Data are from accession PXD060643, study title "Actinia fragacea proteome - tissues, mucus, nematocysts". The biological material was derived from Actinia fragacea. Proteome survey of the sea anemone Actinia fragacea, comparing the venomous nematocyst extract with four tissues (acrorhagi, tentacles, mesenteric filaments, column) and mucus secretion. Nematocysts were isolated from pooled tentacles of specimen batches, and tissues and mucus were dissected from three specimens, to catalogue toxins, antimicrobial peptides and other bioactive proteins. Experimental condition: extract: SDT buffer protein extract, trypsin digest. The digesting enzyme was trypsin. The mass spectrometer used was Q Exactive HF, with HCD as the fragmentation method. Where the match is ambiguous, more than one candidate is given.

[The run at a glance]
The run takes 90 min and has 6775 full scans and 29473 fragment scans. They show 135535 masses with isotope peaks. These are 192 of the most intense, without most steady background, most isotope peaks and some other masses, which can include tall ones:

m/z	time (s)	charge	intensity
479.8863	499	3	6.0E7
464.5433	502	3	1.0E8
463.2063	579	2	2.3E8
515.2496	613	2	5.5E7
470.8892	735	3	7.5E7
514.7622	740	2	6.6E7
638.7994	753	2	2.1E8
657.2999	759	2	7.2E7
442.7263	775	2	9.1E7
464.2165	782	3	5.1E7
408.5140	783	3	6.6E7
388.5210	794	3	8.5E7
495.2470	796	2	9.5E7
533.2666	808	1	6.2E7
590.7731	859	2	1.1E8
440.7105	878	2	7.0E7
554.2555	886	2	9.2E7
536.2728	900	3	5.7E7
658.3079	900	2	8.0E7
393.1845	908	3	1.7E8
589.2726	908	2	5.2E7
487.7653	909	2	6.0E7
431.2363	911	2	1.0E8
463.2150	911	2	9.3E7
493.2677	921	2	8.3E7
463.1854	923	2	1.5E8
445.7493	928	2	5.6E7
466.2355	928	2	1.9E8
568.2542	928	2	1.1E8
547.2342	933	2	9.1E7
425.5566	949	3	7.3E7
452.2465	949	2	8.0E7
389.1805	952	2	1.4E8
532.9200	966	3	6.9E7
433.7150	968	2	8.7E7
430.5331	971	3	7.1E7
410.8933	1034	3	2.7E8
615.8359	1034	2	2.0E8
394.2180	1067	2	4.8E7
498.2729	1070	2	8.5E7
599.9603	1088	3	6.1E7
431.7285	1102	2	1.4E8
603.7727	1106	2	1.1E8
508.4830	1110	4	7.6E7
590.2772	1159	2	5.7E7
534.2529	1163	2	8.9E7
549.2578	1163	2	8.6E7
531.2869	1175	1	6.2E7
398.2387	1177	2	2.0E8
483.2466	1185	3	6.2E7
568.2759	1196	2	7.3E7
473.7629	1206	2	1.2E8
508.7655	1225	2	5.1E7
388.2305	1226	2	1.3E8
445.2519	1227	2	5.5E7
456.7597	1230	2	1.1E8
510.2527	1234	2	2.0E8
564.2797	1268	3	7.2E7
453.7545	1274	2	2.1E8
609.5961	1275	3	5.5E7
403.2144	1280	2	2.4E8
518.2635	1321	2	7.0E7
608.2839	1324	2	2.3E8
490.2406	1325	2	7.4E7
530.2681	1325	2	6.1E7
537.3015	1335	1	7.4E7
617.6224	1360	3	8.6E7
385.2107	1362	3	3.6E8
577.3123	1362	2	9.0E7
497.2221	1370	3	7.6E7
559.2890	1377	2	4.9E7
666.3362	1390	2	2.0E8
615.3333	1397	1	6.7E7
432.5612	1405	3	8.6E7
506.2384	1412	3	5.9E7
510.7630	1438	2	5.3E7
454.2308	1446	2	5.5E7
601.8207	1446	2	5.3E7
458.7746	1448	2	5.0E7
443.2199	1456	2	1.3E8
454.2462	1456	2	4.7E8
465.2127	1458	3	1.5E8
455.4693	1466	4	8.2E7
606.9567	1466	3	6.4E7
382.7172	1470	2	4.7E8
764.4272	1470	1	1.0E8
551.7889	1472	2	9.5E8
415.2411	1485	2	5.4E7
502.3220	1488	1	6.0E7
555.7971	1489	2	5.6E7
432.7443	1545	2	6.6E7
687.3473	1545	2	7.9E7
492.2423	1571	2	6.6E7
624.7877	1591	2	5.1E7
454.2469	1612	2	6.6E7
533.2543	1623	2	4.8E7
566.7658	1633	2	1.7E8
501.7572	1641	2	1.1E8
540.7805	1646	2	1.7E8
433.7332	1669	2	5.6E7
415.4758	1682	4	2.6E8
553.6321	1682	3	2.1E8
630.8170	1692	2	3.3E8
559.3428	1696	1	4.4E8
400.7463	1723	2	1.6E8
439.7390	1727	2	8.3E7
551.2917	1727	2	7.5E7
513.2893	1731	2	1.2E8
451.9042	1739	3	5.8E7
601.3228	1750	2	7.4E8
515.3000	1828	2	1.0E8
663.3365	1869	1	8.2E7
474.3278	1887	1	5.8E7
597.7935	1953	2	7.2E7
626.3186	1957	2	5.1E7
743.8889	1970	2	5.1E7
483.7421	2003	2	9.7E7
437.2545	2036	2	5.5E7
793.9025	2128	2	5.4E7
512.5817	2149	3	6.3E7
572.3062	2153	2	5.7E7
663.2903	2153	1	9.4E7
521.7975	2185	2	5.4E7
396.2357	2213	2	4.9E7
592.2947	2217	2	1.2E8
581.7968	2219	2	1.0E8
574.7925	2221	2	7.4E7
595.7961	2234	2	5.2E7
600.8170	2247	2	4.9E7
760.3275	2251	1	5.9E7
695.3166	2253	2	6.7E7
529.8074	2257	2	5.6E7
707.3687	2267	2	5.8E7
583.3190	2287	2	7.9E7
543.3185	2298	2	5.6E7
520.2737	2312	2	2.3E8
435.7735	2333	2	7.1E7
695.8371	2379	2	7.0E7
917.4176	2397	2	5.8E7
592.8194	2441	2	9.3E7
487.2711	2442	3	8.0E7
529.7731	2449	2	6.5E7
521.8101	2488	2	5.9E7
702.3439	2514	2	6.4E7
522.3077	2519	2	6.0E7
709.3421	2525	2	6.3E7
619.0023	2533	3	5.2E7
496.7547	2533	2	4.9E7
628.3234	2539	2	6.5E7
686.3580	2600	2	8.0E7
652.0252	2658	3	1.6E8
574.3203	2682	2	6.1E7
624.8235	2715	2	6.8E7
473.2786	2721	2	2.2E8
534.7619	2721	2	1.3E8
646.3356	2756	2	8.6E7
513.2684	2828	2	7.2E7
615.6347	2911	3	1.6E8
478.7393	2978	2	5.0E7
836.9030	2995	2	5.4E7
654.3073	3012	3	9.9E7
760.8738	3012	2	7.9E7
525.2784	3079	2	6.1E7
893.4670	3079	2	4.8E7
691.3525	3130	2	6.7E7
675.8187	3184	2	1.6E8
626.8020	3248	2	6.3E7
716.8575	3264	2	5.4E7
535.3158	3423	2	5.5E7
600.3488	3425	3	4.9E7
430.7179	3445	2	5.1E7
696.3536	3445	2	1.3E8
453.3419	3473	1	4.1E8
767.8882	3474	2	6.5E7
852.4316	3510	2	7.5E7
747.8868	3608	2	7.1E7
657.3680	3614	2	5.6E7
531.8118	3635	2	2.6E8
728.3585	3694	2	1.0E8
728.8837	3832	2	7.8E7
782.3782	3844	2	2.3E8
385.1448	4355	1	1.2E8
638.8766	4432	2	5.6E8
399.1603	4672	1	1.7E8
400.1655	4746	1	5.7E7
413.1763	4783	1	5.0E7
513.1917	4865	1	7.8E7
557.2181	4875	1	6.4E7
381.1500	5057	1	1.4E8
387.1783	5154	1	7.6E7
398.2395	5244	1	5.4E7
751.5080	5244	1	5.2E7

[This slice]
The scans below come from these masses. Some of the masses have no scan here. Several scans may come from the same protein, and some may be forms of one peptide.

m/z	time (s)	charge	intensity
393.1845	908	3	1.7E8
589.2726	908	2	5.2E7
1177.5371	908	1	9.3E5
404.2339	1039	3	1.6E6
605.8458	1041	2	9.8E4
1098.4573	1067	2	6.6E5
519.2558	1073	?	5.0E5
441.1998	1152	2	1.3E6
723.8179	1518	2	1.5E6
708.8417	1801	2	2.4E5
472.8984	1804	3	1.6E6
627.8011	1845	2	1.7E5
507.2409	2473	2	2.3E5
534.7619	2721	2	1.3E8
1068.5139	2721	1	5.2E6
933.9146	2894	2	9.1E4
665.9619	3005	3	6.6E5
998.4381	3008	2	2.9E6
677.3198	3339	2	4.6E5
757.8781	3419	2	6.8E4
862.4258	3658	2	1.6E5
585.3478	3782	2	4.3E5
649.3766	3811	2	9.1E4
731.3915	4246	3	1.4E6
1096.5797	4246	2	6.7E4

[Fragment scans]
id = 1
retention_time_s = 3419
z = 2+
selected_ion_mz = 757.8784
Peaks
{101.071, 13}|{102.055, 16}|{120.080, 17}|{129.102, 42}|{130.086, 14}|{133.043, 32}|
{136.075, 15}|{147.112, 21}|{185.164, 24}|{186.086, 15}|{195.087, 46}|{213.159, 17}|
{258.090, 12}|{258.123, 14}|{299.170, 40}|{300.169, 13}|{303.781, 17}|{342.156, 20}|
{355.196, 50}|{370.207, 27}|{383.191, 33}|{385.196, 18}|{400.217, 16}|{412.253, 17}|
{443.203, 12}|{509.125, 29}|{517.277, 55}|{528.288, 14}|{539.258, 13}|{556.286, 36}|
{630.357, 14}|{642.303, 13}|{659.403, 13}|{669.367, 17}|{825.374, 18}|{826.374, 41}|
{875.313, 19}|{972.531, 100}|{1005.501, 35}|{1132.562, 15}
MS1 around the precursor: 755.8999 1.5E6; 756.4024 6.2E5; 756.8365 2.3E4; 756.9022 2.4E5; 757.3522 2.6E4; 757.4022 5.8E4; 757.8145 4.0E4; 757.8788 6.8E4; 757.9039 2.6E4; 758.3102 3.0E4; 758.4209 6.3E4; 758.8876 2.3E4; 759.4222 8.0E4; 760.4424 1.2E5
Peptide candidates: {"(-17.03)-QTGLC(+57.02)PTDSLQIAK": "90%"}
Peak identities:
101.071	imm. Q
129.102	y1-H2O+
130.086	y1-NH3+
133.043	imm. C(cam)
147.112	y1+
355.196	a4+
383.191	b4+
659.403	y6+
972.531	y9+
1132.562	y10+

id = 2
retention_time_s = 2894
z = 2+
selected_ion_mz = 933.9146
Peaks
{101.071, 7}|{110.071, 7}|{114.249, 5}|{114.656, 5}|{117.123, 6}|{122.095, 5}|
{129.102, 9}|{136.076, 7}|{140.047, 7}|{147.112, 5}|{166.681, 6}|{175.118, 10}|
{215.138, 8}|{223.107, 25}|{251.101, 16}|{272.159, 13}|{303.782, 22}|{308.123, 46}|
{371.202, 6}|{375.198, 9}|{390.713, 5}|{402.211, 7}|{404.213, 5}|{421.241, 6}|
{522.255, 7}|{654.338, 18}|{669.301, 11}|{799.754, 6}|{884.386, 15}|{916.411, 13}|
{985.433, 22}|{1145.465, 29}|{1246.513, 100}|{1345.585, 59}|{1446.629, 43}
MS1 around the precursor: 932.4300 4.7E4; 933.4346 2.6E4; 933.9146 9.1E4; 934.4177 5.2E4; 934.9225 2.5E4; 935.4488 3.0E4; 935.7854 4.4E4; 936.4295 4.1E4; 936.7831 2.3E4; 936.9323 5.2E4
Peptide candidates: {"SYGLTVTC(+57.02)TSQYMEAR": "99%"}
Peak identities:
101.071	imm. Q
136.076	imm. Y
175.118	y1+
215.138	int. LT
223.107	a2+
251.101	b2+
272.159	int. GLT
308.123	b3+
375.198	y3+
522.255	b5+
669.301	y5+
884.386	y7+
985.433	y8+
1145.465	y9+
1246.513	y10+
1345.585	y11+
1446.629	y12+

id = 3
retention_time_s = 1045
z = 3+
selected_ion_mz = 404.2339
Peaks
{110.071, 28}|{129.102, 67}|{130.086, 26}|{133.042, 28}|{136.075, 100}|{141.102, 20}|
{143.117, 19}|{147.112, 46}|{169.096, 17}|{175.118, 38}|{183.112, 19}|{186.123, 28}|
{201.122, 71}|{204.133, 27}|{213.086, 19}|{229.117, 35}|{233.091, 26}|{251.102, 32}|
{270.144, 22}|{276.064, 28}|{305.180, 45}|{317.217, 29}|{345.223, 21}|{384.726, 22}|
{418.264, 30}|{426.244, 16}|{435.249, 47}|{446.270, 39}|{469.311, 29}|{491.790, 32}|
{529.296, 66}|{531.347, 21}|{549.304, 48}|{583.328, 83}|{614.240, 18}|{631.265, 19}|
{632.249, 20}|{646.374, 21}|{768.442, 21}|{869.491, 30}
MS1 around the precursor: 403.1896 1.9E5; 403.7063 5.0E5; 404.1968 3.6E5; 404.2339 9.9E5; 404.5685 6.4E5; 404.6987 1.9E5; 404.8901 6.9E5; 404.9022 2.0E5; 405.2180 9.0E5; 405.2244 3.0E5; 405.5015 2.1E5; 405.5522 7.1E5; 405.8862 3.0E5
Peptide candidates: {"LDITK(+57.02)HTGIR": "90%"}
Peak identities:
110.071	imm. H
175.118	y1+
201.122	a2+
229.117	b2+
345.223	y3+
384.726	y6++
426.244	y7-H2O++
435.249	y7++
446.270	y4+
491.790	y8++
549.304	y9++
583.328	y5+
768.442	y6+
869.491	y7+

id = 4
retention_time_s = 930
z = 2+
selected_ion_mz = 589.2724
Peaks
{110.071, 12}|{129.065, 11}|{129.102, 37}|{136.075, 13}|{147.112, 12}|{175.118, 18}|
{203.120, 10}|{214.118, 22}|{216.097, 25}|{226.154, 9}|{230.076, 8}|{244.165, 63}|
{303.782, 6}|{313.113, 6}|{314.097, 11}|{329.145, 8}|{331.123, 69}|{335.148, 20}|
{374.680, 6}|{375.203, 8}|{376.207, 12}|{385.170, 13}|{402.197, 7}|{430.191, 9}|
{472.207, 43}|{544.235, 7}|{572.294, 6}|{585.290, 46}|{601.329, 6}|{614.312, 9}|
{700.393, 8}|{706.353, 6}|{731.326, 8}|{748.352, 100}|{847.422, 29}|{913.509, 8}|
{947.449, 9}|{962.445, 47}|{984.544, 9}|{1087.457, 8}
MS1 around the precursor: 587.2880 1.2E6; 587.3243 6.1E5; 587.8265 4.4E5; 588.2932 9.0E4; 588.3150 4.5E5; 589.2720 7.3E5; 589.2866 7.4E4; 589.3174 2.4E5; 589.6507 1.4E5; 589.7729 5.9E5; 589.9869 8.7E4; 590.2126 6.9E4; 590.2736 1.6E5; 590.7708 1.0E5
Peptide candidates: {"TNDVYLHC(+57.02)R": "99%"}
Peak identities:
110.071	imm. H
136.075	imm. Y
175.118	y1+
216.097	b2+
230.076	int. ND
313.113	b3-H2O+
314.097	b3-NH3+
329.145	int. NDV
331.123	b3+
335.148	y2+
374.680	y5++
402.197	a4+
430.191	b4+
472.207	y3+
585.290	y4+
731.326	y5-NH3+
748.352	y5+
847.422	y6+
962.445	y7+

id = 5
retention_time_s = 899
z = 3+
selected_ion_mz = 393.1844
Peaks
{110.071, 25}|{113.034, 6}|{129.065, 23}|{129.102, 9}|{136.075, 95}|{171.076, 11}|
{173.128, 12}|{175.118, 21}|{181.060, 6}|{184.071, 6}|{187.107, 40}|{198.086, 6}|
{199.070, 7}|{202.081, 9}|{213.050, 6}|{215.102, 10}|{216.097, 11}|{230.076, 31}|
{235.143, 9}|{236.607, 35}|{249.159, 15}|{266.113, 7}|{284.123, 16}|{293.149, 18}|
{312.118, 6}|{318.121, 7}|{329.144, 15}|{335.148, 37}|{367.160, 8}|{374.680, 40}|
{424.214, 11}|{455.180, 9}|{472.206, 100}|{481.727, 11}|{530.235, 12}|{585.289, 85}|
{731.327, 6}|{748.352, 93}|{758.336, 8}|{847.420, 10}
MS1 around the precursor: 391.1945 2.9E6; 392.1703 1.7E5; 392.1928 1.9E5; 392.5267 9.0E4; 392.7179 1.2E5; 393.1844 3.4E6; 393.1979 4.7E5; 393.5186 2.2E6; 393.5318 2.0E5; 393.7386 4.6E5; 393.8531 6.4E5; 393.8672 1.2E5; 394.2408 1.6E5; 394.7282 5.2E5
Same neutral mass as scan 4, at another charge. Shared peaks include scan 4's b2+, y1+, y2+, y3+, y4+, y5+, y5++ and y6+.
Peptide candidates: {"TNDVYLHC(+57.02)R": "99%"}
Peak identities:
110.071	imm. H
136.075	imm. Y
175.118	y1+
187.107	int. DV-CO
198.086	b2-H2O+
199.070	b2-NH3+
202.081	int. ND-CO
215.102	int. DV
216.097	b2+
230.076	int. ND
236.607	y3++
293.149	y4++
318.121	y2-NH3+
329.144	int. NDV
335.148	y2+
374.680	y5++
424.214	y6++
455.180	y3-NH3+
472.206	y3+
481.727	y7++
530.235	y8-NH3++
585.289	y4+
731.327	y5-NH3+
748.352	y5+
847.420	y6+

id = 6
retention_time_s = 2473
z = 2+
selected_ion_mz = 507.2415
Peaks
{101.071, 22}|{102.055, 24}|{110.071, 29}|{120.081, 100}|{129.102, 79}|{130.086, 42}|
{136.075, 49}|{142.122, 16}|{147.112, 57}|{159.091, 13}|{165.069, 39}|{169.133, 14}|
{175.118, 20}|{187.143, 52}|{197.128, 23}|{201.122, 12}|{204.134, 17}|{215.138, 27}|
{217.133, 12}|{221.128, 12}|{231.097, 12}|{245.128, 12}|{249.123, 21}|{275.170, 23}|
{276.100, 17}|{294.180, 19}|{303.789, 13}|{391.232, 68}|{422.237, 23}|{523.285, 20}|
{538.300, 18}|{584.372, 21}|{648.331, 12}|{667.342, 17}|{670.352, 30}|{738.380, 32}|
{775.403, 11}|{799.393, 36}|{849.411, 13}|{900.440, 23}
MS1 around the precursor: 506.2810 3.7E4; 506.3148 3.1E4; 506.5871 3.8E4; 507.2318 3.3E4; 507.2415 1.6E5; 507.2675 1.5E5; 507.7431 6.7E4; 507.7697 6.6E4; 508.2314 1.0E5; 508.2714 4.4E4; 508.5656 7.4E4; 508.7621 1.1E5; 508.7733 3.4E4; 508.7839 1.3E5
Peptide candidates: {"M(+15.99)QAEFPFK": "99%"}
Peak identities:
101.071	imm. Q
102.055	imm. E
120.081	imm. F
129.102	y1-H2O+
130.086	y1-NH3+
147.112	y1+
276.100	b2+
294.180	y2+
391.232	y3+
538.300	y4+
667.342	y5+
738.380	y6+
849.411	y7-NH3+

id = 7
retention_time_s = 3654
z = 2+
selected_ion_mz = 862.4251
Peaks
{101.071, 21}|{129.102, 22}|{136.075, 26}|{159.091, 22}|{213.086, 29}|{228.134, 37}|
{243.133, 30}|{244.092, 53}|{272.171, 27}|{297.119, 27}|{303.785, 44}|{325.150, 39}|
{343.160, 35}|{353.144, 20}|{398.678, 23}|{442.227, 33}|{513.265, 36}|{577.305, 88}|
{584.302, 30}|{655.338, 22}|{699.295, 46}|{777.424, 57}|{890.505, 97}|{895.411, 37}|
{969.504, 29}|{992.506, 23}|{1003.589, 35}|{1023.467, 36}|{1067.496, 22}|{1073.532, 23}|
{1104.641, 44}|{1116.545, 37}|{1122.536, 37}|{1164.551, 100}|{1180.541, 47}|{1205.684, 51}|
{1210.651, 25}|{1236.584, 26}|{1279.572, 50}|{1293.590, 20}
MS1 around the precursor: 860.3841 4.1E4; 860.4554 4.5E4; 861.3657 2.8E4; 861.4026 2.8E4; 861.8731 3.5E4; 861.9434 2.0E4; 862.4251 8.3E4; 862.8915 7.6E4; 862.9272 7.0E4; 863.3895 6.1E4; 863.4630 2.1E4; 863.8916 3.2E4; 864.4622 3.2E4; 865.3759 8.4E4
Peptide candidates: {"KYEDYPVQVNLNEL": "85%"}
Peak identities:
101.071	imm. Q
136.075	imm. Y
243.133	y2-H2O+
584.302	y5-H2O+
699.295	b5+
895.411	b7+
1023.467	b8+
1122.536	b9+
1236.584	b10+

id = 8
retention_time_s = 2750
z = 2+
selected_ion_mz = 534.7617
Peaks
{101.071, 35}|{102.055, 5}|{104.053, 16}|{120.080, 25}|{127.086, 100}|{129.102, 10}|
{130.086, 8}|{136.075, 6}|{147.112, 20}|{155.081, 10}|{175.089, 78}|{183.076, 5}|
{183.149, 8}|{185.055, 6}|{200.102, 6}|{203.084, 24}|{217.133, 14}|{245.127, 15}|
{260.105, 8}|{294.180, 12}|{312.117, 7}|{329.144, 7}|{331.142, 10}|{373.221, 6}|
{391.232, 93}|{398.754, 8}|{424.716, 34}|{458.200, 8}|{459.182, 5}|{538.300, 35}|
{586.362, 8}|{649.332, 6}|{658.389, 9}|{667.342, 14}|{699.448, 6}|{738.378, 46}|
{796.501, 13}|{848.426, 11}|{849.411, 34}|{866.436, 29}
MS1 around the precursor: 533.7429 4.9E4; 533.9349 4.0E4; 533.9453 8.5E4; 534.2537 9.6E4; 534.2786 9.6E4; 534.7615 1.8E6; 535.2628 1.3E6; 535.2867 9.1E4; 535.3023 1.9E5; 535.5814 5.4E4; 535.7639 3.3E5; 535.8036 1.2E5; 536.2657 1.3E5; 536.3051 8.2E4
Compared with scan 6, the neutral mass is about 55.04 Da heavier. Recurring here: scan 6's y1+, y2+, y3+, y4+, y5+ and y6+. Shifted by that mass: scan 6's b2+ to 331.142 (b3+ here).
Peptide candidates: {"AMQAEFPFK": "99%"}
Peak identities:
101.071	imm. Q
102.055	imm. E
104.053	imm. M
120.080	imm. F
129.102	y1-H2O+
130.086	y1-NH3+
147.112	y1+
175.089	a2+
200.102	int. QA
203.084	b2+
217.133	int. FP-CO
245.127	int. FP
260.105	int. MQ
294.180	y2+
329.144	int. QAE
331.142	b3+
373.221	y3-H2O+
391.232	y3+
424.716	y7-H2O++
538.300	y4+
649.332	y5-H2O+
667.342	y5+
738.378	y6+
848.426	y7-H2O+
849.411	y7-NH3+
866.436	y7+

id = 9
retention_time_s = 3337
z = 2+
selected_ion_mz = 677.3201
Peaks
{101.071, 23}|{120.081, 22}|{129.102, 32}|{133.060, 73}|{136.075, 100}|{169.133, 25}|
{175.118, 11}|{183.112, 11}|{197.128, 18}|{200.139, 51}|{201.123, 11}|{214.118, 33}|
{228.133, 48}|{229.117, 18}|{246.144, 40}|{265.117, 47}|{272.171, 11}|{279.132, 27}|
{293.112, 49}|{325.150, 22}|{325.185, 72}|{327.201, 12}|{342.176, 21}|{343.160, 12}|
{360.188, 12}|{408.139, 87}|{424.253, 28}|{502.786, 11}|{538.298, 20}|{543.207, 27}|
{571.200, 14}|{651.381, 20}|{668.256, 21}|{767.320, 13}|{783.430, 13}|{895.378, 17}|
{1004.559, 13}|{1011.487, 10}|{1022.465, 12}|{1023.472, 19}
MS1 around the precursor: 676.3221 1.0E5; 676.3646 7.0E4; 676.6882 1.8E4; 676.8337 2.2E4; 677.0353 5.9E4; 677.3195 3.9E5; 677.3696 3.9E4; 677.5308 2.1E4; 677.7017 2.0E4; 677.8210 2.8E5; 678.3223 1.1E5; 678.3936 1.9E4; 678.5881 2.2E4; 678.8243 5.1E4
Peptide candidates: {"YEDYPVQVNLN": "99%"}
Peak identities:
101.071	imm. Q
133.060	y1+
136.075	imm. Y
169.133	int. PV-CO
197.128	int. PV
214.118	int. VN
228.133	y2-H2O+
229.117	y2-NH3+
246.144	y2+
265.117	a2+
293.112	b2+
325.185	int. PVQ
327.201	int. VQV
342.176	y3-H2O+
343.160	y3-NH3+
360.188	y3+
408.139	b3+
424.253	int. PVQV
538.298	int. PVQVN
543.207	a4+
571.200	b4+
651.381	int. PVQVNL
668.256	b5+
767.320	b6+
783.430	y7+
895.378	b7+

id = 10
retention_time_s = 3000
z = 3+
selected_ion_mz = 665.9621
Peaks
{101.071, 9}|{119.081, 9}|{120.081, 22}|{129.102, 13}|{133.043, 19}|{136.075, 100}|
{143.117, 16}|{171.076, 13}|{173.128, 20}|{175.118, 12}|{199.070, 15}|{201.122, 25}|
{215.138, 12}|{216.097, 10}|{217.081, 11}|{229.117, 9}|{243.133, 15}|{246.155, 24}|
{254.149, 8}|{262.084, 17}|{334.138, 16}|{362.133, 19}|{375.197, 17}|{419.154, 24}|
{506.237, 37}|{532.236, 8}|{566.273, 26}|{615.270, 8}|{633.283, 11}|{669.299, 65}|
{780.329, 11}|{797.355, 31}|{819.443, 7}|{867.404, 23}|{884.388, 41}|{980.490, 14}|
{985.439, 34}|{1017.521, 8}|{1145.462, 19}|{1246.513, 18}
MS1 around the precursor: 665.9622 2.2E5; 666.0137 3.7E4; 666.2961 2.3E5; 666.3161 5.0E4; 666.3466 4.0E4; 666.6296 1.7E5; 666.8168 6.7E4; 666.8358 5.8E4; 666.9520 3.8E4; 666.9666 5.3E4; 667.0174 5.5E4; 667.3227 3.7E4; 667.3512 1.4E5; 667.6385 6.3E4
Against scan 2, this peptide measures about 129.05 Da heavier. Shared peaks include that scan's y1+, y3+, y5+, y7+, y8+, y9+ and y10+.
Peptide candidates: {"ESYGLTVTC(+57.02)TSQYMEAR": "99%"}
Peak identities:
101.071	imm. Q
133.043	imm. C(cam)
136.075	imm. Y
173.128	int. TV-CO
175.118	y1+
199.070	b2-H2O+
201.122	int. TV
215.138	int. LT
216.097	int. SQ
217.081	b2+
246.155	y2+
262.084	int. TC(+57.02)
362.133	b3-H2O+
375.197	y3+
419.154	b4-H2O+
506.237	y4+
532.236	b5-H2O+
633.283	b6-H2O+
669.299	y5+
780.329	y6-NH3+
797.355	y6+
884.388	y7+
985.439	y8+
1145.462	y9+
1246.513	y10+

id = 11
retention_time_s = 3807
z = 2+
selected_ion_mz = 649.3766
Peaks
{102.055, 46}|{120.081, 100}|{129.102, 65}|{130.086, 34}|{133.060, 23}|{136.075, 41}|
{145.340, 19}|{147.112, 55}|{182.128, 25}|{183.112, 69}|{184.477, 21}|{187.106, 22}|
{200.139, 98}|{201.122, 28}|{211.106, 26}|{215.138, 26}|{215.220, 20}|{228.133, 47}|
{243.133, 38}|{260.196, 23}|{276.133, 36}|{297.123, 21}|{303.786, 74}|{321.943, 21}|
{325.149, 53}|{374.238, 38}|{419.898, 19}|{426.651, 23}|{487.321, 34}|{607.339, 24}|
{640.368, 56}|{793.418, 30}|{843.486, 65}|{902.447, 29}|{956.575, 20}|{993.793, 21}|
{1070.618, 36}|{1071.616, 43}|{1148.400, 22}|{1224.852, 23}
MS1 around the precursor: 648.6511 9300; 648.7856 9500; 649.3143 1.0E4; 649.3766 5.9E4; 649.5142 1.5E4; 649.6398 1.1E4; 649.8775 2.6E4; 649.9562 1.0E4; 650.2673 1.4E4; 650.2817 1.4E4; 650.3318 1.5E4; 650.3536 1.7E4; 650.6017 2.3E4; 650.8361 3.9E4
Peptide candidates: {"QVNLNELLNIK": "99%"}
Peak identities:
102.055	imm. E
129.102	y1-H2O+
130.086	y1-NH3+
147.112	y1+
200.139	a2+
211.106	b2-NH3+
215.138	int. EL-CO
228.133	b2+
243.133	int. EL
260.196	y2+
325.149	b3-NH3+
374.238	y3+
487.321	y4+
640.368	precursor-H2O++
793.418	b7-H2O+
843.486	y7+
956.575	y8+
1070.618	y9+
1071.616	y9+ isotope

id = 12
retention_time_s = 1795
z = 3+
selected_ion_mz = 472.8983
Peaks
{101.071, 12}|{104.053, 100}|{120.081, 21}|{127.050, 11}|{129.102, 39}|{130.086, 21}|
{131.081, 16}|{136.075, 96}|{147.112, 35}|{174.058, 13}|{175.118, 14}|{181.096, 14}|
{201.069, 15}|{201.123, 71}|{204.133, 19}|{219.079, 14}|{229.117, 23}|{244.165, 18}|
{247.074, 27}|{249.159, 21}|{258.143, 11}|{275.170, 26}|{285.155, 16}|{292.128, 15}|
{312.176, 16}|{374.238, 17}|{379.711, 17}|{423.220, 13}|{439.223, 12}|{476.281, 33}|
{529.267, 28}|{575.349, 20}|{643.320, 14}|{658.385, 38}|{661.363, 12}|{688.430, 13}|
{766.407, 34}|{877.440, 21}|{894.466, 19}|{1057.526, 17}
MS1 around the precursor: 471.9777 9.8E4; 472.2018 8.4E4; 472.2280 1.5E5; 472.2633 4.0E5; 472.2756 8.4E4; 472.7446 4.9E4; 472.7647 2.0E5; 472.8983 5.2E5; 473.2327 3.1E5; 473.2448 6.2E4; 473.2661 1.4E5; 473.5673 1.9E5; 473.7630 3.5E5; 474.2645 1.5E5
Peptide candidates: {"MDLYQTNKFEK": "99%"}
Peak identities:
101.071	imm. Q
104.053	imm. M
120.081	imm. F
129.102	y1-H2O+
130.086	y1-NH3+
136.075	imm. Y
147.112	y1+
201.123	int. DL-CO
219.079	a2+
229.117	int. DL
247.074	b2+
258.143	y2-H2O+
292.128	int. YQ
423.220	y3+
439.223	y7-NH3++
529.267	y8++
643.320	y10++
766.407	y6+
877.440	y7-NH3+
894.466	y7+
1057.526	y8+

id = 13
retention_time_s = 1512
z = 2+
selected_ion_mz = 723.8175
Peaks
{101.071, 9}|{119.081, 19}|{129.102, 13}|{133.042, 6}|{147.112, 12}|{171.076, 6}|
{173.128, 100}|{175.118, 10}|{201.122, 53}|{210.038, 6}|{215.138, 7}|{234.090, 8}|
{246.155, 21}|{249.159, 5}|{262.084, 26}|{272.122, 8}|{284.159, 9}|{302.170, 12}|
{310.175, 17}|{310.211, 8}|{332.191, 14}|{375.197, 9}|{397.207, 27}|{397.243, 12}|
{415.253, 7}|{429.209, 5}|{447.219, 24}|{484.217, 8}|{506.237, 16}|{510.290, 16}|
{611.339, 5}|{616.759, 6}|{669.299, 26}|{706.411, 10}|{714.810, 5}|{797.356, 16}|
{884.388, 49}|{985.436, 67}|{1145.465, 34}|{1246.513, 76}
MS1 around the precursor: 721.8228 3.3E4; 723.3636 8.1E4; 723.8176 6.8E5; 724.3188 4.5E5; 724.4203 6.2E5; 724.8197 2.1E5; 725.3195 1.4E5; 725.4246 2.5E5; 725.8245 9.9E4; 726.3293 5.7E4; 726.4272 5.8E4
Relative to scan 2, this peptide measures about 420.19 Da lighter. Shared peaks include scan 2's y1+, y3+, y5+, y7+, y8+, y9+ and y10+.
Peptide candidates: {"TVTC(+57.02)TSQYMEAR": "99%"}
Peak identities:
101.071	imm. Q
133.042	imm. C(cam)
173.128	a2+
175.118	y1+
201.122	b2+
234.090	int. TC(+57.02)-CO
246.155	y2+
262.084	int. TC(+57.02)
284.159	b3-H2O+
302.170	b3+
375.197	y3+
484.217	y8-H2O++
506.237	y4+
669.299	y5+
714.810	precursor-H2O++
797.356	y6+
884.388	y7+
985.436	y8+
1145.465	y9+
1246.513	y10+

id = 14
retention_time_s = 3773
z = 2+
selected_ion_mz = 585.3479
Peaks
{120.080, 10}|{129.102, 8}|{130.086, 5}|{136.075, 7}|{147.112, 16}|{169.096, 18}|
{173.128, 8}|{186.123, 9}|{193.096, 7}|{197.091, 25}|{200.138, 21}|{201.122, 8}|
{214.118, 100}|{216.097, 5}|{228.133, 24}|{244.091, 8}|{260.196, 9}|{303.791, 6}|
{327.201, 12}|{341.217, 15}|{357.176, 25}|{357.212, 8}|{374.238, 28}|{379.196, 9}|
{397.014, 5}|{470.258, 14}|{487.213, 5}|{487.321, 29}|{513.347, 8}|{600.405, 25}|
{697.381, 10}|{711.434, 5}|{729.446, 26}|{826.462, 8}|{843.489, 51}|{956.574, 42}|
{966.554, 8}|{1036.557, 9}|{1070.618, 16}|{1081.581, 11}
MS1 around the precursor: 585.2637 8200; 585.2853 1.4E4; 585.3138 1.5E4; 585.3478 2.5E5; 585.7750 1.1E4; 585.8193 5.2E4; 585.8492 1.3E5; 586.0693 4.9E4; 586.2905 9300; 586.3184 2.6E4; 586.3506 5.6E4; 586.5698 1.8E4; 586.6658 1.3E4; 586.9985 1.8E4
Relative to scan 11, the neutral mass is about 128.06 Da lighter. Shared peaks include scan 11's y1+, y2+, y3+, y4+, y7+, y8+ and y9+.
Peptide candidates: {"VNLNELLNIK": "99%"}
Peak identities:
129.102	y1-H2O+
130.086	y1-NH3+
147.112	y1+
186.123	a2+
197.091	b2-NH3+
200.138	int. NL-CO
214.118	b2+
216.097	int. NE-CO
228.133	int. NL
244.091	int. NE
260.196	y2+
327.201	b3+
341.217	int. LLN
357.176	int. LNE
357.212	y3-NH3+
374.238	y3+
470.258	int. LNEL
487.321	y4+
600.405	y5+
711.434	y6-H2O+
729.446	y6+
826.462	y7-NH3+
843.489	y7+
956.574	y8+
1070.618	y9+

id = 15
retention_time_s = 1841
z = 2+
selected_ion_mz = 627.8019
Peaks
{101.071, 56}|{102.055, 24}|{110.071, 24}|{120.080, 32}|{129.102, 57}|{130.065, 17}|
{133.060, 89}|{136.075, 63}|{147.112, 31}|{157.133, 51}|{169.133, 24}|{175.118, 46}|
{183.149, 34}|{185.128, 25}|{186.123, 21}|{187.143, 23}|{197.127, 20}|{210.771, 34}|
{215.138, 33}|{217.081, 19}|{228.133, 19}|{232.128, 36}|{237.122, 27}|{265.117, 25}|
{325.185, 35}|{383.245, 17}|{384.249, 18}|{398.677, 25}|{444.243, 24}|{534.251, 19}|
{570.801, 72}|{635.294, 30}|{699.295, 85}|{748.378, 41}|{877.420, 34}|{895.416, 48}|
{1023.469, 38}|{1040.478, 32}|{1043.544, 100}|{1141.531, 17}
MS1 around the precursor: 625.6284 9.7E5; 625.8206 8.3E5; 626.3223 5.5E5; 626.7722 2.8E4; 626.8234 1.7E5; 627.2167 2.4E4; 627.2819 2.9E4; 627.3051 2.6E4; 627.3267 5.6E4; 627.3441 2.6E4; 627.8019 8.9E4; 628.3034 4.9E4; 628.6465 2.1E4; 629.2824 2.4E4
Compared with scan 7, the neutral mass is about 469.25 Da lighter. Shared peaks include that scan's b5+, b7+ and b8+.
Peptide candidates: {"KYEDYPVQVN": "99%"}
Peak identities:
101.071	imm. Q
102.055	imm. E
133.060	y1+
136.075	imm. Y
232.128	y2+
325.185	int. PVQ
398.677	b6++
699.295	b5+
895.416	b7+
1023.469	b8+

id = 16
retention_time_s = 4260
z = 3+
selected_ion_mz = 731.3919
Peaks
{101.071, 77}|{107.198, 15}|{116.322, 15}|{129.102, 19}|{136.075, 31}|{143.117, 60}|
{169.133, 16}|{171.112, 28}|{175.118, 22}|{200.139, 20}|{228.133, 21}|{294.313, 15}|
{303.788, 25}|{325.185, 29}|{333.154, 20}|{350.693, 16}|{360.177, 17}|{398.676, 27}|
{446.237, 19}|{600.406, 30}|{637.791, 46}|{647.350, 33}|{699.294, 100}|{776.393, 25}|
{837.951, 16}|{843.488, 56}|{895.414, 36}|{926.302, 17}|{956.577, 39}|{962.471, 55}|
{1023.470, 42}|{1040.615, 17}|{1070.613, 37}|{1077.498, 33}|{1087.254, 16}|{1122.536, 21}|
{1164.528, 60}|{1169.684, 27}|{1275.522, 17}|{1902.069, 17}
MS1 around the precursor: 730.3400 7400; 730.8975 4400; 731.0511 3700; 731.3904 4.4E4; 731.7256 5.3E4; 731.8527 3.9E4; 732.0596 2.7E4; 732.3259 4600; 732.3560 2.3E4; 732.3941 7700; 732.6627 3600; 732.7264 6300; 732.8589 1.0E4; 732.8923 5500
Relative to scan 7, this peptide measures about 468.32 Da heavier. The peaks in common include scan 7's b5+, b7+, b8+ and b9+.
Peptide candidates: {"KYEDYPVQVNLNELLNIK": "90%"}
Peak identities:
101.071	imm. Q
129.102	y1-H2O+
136.075	imm. Y
325.185	int. PVQ
398.676	b6++
600.406	y5+
699.294	b5+
843.488	y7+
895.414	b7+
956.577	y8+
1023.470	b8+
1070.613	y9+
1122.536	b9+
1169.684	y10+

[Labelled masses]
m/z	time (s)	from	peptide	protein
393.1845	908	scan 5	TNDVYLHC(+57.02)R	ZP domain-containing protein-like (A0A6P8H8V9)
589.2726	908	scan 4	TNDVYLHC(+57.02)R	ZP domain-containing protein-like (A0A6P8H8V9)
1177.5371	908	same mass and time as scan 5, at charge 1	TNDVYLHC(+57.02)R	ZP domain-containing protein-like (A0A6P8H8V9)
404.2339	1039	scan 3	LDITK(+57.02)HTGIR	ZP domain-containing protein-like (A0A6P8H8V9)
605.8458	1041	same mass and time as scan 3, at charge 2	LDITK(+57.02)HTGIR	ZP domain-containing protein-like (A0A6P8H8V9)
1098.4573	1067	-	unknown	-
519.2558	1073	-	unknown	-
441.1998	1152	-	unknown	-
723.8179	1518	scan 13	TVTC(+57.02)TSQYMEAR	ZP domain-containing protein-like (A0A6P8H8V9)
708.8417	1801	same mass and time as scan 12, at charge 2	MDLYQTNKFEK	ZP domain-containing protein-like (A0A6P8H8V9)
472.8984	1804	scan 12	MDLYQTNKFEK	ZP domain-containing protein-like (A0A6P8H8V9)
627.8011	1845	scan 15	KYEDYPVQVN	ZP domain-containing protein-like (A0A6P8H8V9)
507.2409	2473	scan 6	M(+15.99)QAEFPFK	ZP domain-containing protein-like (A0A6P8H8V9)
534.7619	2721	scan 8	AMQAEFPFK	ZP domain-containing protein-like (A0A6P8H8V9)
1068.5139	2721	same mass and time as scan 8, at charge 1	AMQAEFPFK	ZP domain-containing protein-like (A0A6P8H8V9)
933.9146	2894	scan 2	SYGLTVTC(+57.02)TSQYMEAR	ZP domain-containing protein-like (A0A6P8H8V9)
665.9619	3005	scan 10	ESYGLTVTC(+57.02)TSQYMEAR	ZP domain-containing protein-like (A0A6P8H8V9)
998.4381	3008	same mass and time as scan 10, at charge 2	ESYGLTVTC(+57.02)TSQYMEAR	ZP domain-containing protein-like (A0A6P8H8V9)
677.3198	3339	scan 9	YEDYPVQVNLN	ZP domain-containing protein-like (A0A6P8H8V9)
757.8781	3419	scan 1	(-17.03)-QTGLC(+57.02)PTDSLQIAK	Hematopoietic prostaglandin D synthase-like (A0A6P8J6B4)
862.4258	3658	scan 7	KYEDYPVQVNLNEL	ZP domain-containing protein-like (A0A6P8H8V9)
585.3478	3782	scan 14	VNLNELLNIK	ZP domain-containing protein-like (A0A6P8H8V9)
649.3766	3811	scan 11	QVNLNELLNIK	ZP domain-containing protein-like (A0A6P8H8V9)
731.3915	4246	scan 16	KYEDYPVQVNLNELLNIK	ZP domain-containing protein-like (A0A6P8H8V9)
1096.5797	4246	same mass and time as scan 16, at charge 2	KYEDYPVQVNLNELLNIK	ZP domain-containing protein-like (A0A6P8H8V9)

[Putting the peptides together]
- Scans 2, 3, 4, 5, 6, 7, 8, 9, 10, 11, 12, 13, 14, 15 and 16: 14 peptides of ZP domain-containing protein-like (LOC116286477, A0A6P8H8V9, Actinia tenebrosa). These scans cover residues 45-71, 134-142, 177-205 and 275-283 of its 392 residues.